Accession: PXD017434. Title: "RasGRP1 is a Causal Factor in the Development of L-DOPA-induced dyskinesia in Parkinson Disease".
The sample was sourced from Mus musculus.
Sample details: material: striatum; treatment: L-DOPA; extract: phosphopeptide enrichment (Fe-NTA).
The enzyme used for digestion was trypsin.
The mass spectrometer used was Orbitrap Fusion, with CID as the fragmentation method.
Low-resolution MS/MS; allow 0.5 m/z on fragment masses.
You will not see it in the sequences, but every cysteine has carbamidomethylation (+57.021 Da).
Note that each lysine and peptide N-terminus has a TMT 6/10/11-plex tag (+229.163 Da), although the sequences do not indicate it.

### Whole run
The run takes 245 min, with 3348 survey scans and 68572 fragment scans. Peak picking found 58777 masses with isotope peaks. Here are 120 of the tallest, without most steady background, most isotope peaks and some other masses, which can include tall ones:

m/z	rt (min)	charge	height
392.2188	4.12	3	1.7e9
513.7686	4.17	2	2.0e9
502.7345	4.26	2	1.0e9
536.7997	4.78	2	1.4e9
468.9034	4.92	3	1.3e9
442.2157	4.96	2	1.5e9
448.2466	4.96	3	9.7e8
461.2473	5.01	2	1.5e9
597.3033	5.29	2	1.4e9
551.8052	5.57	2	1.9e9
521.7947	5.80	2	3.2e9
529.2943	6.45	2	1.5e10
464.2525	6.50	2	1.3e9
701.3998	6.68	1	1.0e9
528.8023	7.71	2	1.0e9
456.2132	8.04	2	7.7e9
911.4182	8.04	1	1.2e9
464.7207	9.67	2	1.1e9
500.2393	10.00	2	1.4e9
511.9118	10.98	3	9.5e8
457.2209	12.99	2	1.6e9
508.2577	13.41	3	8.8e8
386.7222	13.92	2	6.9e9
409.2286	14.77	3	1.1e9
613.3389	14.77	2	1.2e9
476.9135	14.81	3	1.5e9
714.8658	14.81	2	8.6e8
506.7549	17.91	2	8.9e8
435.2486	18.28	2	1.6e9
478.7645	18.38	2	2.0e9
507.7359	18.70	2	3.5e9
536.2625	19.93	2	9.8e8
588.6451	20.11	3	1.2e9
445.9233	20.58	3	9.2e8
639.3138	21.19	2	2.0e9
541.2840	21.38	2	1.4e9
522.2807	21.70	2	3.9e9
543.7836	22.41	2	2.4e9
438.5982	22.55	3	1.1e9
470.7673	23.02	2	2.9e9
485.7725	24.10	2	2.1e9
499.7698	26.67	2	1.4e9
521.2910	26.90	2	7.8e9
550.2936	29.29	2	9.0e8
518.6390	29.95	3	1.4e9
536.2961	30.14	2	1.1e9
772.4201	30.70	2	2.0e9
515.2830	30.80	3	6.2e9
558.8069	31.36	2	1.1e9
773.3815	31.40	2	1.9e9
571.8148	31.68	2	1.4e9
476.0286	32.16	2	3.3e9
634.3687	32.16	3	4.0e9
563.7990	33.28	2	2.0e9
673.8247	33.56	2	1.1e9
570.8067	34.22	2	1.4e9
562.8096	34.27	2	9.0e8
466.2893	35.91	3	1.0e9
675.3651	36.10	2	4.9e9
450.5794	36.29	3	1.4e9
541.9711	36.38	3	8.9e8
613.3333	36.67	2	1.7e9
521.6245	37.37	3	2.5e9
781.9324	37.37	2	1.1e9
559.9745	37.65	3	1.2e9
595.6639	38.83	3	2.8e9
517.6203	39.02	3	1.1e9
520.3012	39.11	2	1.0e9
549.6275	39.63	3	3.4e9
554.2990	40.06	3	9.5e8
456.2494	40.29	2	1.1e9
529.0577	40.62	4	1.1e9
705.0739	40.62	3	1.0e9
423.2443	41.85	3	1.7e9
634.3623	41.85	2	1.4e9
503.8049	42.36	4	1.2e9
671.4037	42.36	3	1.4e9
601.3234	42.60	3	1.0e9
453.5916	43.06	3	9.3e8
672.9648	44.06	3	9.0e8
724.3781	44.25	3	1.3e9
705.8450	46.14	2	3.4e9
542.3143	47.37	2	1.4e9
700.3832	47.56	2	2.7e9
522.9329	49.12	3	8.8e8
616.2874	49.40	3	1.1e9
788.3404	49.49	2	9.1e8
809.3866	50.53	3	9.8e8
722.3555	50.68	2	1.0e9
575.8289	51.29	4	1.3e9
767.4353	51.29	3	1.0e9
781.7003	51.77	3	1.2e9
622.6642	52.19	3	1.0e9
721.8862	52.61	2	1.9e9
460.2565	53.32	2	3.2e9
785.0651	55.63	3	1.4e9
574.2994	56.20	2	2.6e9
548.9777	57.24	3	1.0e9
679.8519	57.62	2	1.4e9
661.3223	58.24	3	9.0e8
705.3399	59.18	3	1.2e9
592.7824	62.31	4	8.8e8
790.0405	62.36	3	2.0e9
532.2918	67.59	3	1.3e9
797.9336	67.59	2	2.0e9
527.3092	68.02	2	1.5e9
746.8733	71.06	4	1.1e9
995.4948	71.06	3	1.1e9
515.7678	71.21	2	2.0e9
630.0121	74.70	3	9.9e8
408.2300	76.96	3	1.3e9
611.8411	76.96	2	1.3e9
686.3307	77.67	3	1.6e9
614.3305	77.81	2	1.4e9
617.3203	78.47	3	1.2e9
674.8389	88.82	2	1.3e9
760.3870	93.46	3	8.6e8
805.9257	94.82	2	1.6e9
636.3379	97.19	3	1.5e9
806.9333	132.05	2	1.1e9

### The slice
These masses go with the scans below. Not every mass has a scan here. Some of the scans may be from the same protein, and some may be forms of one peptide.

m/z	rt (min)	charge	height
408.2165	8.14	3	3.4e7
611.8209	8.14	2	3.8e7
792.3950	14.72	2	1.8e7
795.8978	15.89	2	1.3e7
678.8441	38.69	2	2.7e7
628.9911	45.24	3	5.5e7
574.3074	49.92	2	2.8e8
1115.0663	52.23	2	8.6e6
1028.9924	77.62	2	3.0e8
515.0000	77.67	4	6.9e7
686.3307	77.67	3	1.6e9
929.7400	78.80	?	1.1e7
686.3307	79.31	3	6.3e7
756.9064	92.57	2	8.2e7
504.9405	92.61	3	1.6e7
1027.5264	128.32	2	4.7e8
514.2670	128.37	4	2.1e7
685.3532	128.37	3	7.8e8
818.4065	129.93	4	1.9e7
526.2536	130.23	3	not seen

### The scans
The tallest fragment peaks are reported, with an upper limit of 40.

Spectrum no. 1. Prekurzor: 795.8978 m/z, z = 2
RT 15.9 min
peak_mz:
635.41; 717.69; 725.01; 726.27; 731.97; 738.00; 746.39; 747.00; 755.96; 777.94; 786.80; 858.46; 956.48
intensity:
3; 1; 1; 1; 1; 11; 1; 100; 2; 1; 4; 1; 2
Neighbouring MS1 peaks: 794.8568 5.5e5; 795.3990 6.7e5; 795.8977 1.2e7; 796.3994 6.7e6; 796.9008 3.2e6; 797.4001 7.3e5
Identified fragments: 635.41 [y7] | 747.00 [parent-H3PO4++] | 786.80 [parent-H2O++] | 858.46 [b4-H3PO4]
Sequence: SS[Phospho]KDTSTGGGR
Certainty: very weak
Other contenders: S[Phospho]SKDTSTGGGR, very weak
Localization is not certain.
From: Glutamate receptor ionotropic, NMDA 1 (Grin1, P35438), if the peptide is right

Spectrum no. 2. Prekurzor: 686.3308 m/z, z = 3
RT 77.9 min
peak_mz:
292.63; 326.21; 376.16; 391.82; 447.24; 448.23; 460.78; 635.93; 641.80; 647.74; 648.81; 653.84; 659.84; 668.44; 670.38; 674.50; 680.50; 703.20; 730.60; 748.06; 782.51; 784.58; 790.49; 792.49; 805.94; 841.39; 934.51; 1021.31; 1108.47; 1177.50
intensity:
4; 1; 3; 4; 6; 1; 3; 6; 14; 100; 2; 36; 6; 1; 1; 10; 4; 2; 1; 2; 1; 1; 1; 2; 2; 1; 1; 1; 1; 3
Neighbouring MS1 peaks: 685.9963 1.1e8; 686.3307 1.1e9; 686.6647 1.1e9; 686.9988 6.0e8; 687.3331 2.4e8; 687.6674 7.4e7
Identified fragments: 292.63 [y3++] | 376.16 [y1] | 391.82 [y5++] | 447.24 [y2] | 448.23 [y2 isotope] | 653.84 [parent-H3PO4+++] | 680.50 [parent-H2O+++] | 805.94 [b12++] | 1021.31 [b7] | 1108.47 [b8] | 1177.50 [b9-H3PO4]
Sequence: FYYSSGSSS[Phospho]PTHAK
Certainty: strong
Other contenders: FYYSSGSS[Phospho]SPTHAK, very weak
Localization is not certain.
From: Claudin-11 (Cldn11, Q60771)

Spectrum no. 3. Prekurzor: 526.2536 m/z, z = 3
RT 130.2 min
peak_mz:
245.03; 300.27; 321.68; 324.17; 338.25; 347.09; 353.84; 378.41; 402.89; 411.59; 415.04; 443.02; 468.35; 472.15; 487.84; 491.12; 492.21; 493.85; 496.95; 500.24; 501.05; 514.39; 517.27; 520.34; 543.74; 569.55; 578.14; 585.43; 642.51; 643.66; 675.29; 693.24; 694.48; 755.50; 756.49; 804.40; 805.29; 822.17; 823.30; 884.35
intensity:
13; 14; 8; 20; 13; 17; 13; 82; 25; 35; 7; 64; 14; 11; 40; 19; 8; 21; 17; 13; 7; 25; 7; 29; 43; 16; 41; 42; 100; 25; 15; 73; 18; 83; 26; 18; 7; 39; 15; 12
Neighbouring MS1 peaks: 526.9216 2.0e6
Identified fragments: 324.17 [y3] | 338.25 [y6-H2O++] | 347.09 [y6++] | 378.41 [b5++] | 402.89 [y7-H2O++] | 411.59 [y7++] | 443.02 [b6++] | 468.35 [y8++] | 491.12 [y4] | 492.21 [y4 isotope] | 493.85 [parent-H3PO4+++] | 496.95 [y9++] | 500.24 [b7++] | 520.34 [parent-H2O+++] | 543.74 [b8++] | 578.14 [y5] | 585.43 [b3] | 642.51 [b4] | 643.66 [b4 isotope] | 693.24 [y6] | 755.50 [b5] | 756.49 [b5 isotope] | 822.17 [y7] | 823.30 [y7 isotope]
Sequence: ELLGLEDSS[Phospho]PAH
Certainty: very strong
From: PiggyBac transposable element-derived protein 5 (Pgbd5, D3YZI9)

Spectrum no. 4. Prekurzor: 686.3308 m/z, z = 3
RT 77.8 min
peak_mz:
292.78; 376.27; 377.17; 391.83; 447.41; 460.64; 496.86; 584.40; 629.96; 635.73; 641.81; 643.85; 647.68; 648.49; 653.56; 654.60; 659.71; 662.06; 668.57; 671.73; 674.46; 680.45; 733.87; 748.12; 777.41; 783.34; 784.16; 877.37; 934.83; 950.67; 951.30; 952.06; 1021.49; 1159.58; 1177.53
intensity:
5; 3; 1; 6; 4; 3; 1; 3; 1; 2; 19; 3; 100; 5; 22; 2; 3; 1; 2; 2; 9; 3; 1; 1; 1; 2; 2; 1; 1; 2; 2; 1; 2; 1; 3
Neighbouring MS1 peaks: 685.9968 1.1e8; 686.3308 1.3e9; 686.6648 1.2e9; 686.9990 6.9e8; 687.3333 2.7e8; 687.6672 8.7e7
The same precursor as scan 2 and at about the same time. Recurring here: scan 2's b7, y1, y2, y3++ and y5++.
Identified fragments: 292.78 [y3++] | 376.27 [y1] | 391.83 [y5++] | 447.41 [y2] | 584.40 [y3] | 653.56 [parent-H3PO4+++] | 680.45 [parent-H2O+++] | 1021.49 [b7] | 1177.53 [b9-H3PO4]
Sequence: FYYSSGSSS[Phospho]PTHAK
Certainty: moderate
Other contenders: FYYSSGSS[Phospho]SPTHAK, very weak
Localization is not certain.
From: Claudin-11 (Cldn11, Q60771)

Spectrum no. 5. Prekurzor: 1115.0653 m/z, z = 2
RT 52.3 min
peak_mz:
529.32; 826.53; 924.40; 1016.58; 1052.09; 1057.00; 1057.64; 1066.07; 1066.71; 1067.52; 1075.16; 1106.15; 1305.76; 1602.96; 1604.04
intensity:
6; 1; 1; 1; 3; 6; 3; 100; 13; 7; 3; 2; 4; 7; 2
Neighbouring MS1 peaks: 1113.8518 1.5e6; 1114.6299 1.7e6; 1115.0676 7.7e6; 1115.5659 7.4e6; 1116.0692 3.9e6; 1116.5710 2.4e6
Identified fragments: 529.32 [b3-H3PO4] | 826.53 [b6-H3PO4] | 924.40 [b6] | 1066.07 [parent-H3PO4++] | 1106.15 [parent-H2O++] | 1305.76 [y7] | 1602.96 [y10] | 1604.04 [y10 isotope]
Sequence: TES[Phospho]PAEGKEQEEK
Certainty: weak
From: Matrin-3 (Matr3, Q8K310), if the peptide is right

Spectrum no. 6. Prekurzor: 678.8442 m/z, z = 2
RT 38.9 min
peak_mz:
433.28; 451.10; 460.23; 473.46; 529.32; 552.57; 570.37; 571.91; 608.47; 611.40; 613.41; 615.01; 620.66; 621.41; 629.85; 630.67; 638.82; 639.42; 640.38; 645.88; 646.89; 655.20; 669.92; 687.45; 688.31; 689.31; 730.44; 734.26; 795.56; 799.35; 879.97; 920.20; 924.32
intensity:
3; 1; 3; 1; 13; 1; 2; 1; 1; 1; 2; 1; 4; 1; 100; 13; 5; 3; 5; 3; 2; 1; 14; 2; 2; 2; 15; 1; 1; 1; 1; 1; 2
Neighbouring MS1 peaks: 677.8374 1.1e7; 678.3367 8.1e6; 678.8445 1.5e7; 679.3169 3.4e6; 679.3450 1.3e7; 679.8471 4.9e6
Identified fragments: 433.28 [y2] | 460.23 [b2] | 529.32 [b3-H3PO4] | 629.85 [parent-H3PO4++] | 669.92 [parent-H2O++] | 730.44 [y5] | 924.32 [b6]
Sequence: TES[Phospho]PAEGK
Certainty: very strong
From: Matrin-3 (Matr3, Q8K310)

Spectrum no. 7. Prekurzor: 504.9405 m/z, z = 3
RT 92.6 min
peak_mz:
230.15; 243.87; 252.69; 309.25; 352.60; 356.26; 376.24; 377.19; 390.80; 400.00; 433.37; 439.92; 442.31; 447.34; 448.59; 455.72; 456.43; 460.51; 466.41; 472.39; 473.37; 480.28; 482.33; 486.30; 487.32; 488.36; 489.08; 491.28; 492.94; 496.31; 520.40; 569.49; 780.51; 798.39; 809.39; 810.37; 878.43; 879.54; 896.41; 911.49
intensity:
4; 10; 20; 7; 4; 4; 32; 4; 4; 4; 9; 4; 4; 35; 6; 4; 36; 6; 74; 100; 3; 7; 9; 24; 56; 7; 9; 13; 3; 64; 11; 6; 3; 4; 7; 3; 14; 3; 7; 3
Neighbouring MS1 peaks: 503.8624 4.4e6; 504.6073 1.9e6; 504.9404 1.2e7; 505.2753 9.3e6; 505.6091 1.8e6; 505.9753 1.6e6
Identified fragments: 252.69 [y2++] | 309.25 [y3++] | 356.26 [b5-H3PO4++] | 376.24 [y1] | 377.19 [y1 isotope] | 400.00 [b6-H3PO4++] | 456.43 [b7-H3PO4++] | 466.41 [a2 or y6++] | 472.39 [parent-H3PO4+++] | 486.30 [y2-H2O] | 487.32 [y2-NH3] | 488.36 [y2-NH3 isotope] | 496.31 [b7-H2O++] | 520.40 [b8-H3PO4++] | 569.49 [b8++] | 798.39 [b6-H3PO4] | 809.39 [b5] | 810.37 [b5 isotope] | 878.43 [b6-H2O] | 879.54 [b6-H2O isotope] | 896.41 [b6] | 911.49 [b7-H3PO4]
Sequence: S[Phospho]PSIDSIQK
Certainty: strong
From: Catenin delta-2 (Ctnnd2, O35927) (or a close relative)

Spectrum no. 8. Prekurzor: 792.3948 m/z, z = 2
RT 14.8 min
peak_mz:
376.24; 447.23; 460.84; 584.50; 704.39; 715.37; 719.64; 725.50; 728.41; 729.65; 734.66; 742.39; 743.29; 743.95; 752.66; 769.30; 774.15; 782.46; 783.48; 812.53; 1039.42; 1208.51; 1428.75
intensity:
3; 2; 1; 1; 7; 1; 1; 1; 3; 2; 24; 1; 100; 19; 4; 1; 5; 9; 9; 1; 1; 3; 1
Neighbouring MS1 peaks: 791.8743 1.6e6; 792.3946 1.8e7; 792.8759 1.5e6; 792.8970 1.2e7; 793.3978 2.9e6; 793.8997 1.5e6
Identified fragments: 447.23 [y2] | 704.39 [b6-H3PO4] | 715.37 [b5] | 743.29 [parent-H3PO4++] | 774.15 [a6] | 782.46 [y5] | 783.48 [parent-H2O++] | 1039.42 [b9-H3PO4] | 1208.51 [b10]
Sequence: SSGS[Phospho]SSPTHAK
Certainty: very weak
Other contenders: SSGSS[Phospho]SPTHAK, very weak; SSGSSS[Phospho]PTHAK, very weak; SS[Phospho]GSSSPTHAK, very weak
Localization is not certain.
From: Claudin-11 (Cldn11, Q60771)

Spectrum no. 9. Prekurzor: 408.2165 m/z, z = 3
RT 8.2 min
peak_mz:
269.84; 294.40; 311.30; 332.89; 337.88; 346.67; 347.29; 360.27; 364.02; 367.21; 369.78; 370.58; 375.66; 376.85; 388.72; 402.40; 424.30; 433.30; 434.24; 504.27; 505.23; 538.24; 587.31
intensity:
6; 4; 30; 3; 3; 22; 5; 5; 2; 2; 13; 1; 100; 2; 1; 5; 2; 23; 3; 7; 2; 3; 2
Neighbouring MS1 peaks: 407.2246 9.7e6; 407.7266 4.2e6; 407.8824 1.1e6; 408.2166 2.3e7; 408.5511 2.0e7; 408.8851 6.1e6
Identified fragments: 294.40 [y4-H3PO4++] | 311.30 [b4-H3PO4++] | 346.67 [b5-H3PO4++] | 360.27 [b4++] | 367.21 [b1] | 375.66 [parent-H3PO4+++] | 433.30 [y2] | 434.24 [y2 isotope] | 504.27 [y3] | 505.23 [y3 isotope] | 538.24 [b3] | 587.31 [y4-H3PO4]
Sequence: HGNT[Phospho]AGK
Certainty: very strong
From: Copine-4 (Cpne4, Q8BLR2)

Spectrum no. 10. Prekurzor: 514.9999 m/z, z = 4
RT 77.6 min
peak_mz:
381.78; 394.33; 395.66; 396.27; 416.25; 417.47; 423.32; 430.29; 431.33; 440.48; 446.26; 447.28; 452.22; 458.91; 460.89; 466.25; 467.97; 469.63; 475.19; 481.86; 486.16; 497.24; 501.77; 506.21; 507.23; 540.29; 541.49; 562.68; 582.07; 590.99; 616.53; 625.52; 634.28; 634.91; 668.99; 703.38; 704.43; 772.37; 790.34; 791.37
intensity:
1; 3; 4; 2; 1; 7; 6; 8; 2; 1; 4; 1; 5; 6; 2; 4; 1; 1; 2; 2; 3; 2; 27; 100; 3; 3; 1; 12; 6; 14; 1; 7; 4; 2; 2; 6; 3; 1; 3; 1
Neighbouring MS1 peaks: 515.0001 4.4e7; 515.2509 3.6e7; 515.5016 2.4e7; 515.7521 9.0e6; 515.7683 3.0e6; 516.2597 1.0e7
Identified fragments: 430.29 [y2-NH3] | 431.33 [y2-NH3 isotope] | 540.29 [b2] | 541.49 [b2 isotope] | 562.68 [y8++] | 590.99 [y9++] | 634.28 [y10++] | 703.38 [b3] | 704.43 [b3 isotope] | 790.34 [b4] | 791.37 [b4 isotope]
Sequence: FYYSSGSSS[Phospho]PTHAK
Certainty: moderate
Other contenders: FYYSSGSSSPT[Phospho]HAK, very weak; FYYSSGSS[Phospho]SPTHAK, very weak
Localization is not certain.
From: Claudin-11 (Cldn11, Q60771)

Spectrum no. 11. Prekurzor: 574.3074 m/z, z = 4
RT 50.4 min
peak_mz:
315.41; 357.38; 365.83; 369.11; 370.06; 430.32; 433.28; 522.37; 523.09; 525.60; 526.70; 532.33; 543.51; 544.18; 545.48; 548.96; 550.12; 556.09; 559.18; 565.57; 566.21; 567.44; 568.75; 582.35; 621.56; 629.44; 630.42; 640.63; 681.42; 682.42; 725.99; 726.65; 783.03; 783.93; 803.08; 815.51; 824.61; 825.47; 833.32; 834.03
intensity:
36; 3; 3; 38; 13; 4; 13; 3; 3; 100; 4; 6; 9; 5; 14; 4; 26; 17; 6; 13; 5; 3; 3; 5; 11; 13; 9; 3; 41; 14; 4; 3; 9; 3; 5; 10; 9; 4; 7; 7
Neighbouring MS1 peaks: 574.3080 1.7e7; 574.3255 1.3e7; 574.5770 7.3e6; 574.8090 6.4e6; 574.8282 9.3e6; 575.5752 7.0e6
Identified fragments: 315.41 [b4++ or y5++] | 543.51 [b9++] | 550.12 [parent-H3PO4++++] | 556.09 [y10++ or y16+++] | 629.44 [y5 or b4] | 815.51 [y7]
Sequence: ARTAVGGGWVS[Phospho]GASVARQVR
Certainty: weak
Other contenders: ARTAVGGGWVSGAS[Phospho]VARQVR, very weak; ART[Phospho]AVGGGWVSGASVARQVR, very weak
Localization is not certain.
From: Retinal guanylyl cyclase 1 (Gucy2e, P52785)

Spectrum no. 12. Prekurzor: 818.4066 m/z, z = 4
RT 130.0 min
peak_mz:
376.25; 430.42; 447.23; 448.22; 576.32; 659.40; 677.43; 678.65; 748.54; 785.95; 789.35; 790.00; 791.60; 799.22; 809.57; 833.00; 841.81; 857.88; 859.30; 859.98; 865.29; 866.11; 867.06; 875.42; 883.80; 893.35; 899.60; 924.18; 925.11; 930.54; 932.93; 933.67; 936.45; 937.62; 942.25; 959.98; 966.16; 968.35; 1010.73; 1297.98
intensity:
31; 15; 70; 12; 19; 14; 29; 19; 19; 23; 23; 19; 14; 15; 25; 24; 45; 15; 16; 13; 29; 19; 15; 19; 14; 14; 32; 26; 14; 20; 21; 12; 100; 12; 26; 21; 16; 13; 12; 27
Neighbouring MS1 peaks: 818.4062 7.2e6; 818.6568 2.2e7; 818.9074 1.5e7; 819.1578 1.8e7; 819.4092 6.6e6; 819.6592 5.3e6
Identified fragments: no ion series assigned
Sequence: unidentified

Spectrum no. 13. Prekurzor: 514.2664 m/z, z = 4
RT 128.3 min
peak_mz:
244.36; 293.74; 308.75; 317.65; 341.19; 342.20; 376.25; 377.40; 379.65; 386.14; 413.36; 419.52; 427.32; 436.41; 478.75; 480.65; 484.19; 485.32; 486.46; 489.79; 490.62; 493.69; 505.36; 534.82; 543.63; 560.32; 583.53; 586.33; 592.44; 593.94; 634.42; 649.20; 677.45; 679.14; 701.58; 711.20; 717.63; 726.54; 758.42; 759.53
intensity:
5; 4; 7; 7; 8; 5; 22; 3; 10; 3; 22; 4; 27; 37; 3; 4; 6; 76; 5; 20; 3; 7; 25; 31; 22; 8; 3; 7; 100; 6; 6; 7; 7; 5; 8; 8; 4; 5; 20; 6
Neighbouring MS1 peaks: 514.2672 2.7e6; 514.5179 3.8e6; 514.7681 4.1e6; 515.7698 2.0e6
Identified fragments: 376.25 [y1] | 379.65 [y4++] | 436.41 [y5++] | 505.36 [b2] | 560.32 [y12+++] | 592.44 [b8++ or b3] | 717.63 [b10++] | 758.42 [y4] | 759.53 [y4 isotope]
Sequence: M[Oxidation]QSFSEVELHNMK
Certainty: very strong
From: Dystroglycan 1 (Dag1, Q62165)

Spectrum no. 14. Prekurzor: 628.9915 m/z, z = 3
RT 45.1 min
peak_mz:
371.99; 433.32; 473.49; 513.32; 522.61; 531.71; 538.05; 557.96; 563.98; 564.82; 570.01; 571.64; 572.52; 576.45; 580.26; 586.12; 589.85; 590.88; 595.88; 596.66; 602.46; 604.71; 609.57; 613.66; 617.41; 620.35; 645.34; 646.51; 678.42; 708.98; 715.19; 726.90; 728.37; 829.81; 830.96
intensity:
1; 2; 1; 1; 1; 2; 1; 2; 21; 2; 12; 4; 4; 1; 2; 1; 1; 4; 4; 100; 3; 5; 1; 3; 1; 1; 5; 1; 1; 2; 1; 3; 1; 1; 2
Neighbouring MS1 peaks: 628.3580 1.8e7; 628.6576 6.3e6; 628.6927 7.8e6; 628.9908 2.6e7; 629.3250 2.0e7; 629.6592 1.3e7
Identified fragments: 433.32 [y2] | 596.66 [parent-H3PO4+++] | 645.34 [y4] | 646.51 [y4 isotope] | 726.90 [b7++]
Sequence: KRS[Phospho]YS[Phospho]PDGK
Certainty: weak
Other contenders: KRSY[Phospho]S[Phospho]PDGK, weak; KRS[Phospho]Y[Phospho]SPDGK, very weak
Localization is not certain.
From: Matrin-3 (Matr3, Q8K310)

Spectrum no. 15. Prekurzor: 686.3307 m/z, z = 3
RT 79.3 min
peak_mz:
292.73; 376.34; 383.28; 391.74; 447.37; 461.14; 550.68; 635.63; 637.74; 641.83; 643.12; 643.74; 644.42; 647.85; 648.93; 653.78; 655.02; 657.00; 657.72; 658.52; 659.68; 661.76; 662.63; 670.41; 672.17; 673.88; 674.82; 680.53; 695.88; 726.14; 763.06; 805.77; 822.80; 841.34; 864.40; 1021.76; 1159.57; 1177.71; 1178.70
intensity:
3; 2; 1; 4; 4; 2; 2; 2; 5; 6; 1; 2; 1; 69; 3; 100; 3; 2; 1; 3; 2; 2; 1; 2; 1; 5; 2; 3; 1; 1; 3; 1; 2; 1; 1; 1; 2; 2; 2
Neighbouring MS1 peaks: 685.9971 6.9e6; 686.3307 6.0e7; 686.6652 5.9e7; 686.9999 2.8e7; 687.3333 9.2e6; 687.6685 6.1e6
Identified fragments: 292.73 [y3++] | 376.34 [y1] | 391.74 [y5++] | 447.37 [y2] | 637.74 [y11++] | 680.53 [parent-H2O+++]
Sequence: FYY[Phospho]SSGSSSPTHAK
Certainty: very weak
Other contenders: FY[Phospho]YSSGSSSPTHAK, very weak; FYYS[Phospho]SGSSSPTHAK, very weak; FYYSS[Phospho]GSSSPTHAK, very weak
Localization is not certain.
From: Claudin-11 (Cldn11, Q60771), if the peptide is right

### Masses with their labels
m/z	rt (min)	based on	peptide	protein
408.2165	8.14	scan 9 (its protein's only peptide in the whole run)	HGNT[Phospho]AGK	Cpne4 (rests on one peptide)
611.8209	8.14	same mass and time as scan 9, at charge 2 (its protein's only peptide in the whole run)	HGNT[Phospho]AGK	Cpne4 (rests on one peptide)
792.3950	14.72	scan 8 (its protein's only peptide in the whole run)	SSGS[Phospho]SSPTHAK (site uncertain)	Cldn11 (rests on one peptide)
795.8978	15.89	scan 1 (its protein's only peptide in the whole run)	SS[Phospho]KDTSTGGGR (only a guess)	Grin1, if the peptide is right (rests on one peptide)
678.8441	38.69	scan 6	TES[Phospho]PAEGK	Matr3
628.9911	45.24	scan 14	KRS[Phospho]YS[Phospho]PDGK (site uncertain)	Matr3
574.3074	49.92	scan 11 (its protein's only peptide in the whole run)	ARTAVGGGWVS[Phospho]GASVARQVR (site uncertain)	Gucy2e (rests on one peptide)
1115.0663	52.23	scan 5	TES[Phospho]PAEGKEQEEK (uncertain)	Matr3, if the peptide is right
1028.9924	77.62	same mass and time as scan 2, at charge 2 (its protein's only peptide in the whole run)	FYYSSGSSS[Phospho]PTHAK (site uncertain)	Cldn11 (rests on one peptide)
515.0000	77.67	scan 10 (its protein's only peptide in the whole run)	FYYSSGSSS[Phospho]PTHAK (site uncertain)	Cldn11 (rests on one peptide)
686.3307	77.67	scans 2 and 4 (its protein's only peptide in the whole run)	FYYSSGSSS[Phospho]PTHAK (site uncertain)	Cldn11 (rests on one peptide)
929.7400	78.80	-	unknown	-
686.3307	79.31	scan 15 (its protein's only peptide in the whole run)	FYY[Phospho]SSGSSSPTHAK (only a guess)	Cldn11, if the peptide is right (rests on one peptide)
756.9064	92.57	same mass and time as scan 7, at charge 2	S[Phospho]PSIDSIQK	Ctnnd2 (or a close relative)
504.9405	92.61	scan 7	S[Phospho]PSIDSIQK	Ctnnd2 (or a close relative)
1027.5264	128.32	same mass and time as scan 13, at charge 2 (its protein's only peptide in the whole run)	M[Oxidation]QSFSEVELHNMK	Dag1 (rests on one peptide)
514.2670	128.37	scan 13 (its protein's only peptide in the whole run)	M[Oxidation]QSFSEVELHNMK	Dag1 (rests on one peptide)
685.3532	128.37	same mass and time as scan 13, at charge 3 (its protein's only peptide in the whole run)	M[Oxidation]QSFSEVELHNMK	Dag1 (rests on one peptide)
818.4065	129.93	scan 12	unknown	-
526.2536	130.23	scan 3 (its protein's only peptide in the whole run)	ELLGLEDSS[Phospho]PAH	Pgbd5 (rests on one peptide)

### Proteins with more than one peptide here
- Scans 2, 4, 8 and 10: 2 peptides of Claudin-11 (Cldn11, Q60771). These scans cover residues 190-203 of its 207 residues. Scan 15 may belong here too.
- Scans 6 and 14: 2 peptides of Matrin-3 (Matr3, Q8K310). These scans cover residues 594-602 and 617-624 of its 846 residues. Scan 5 may belong here too.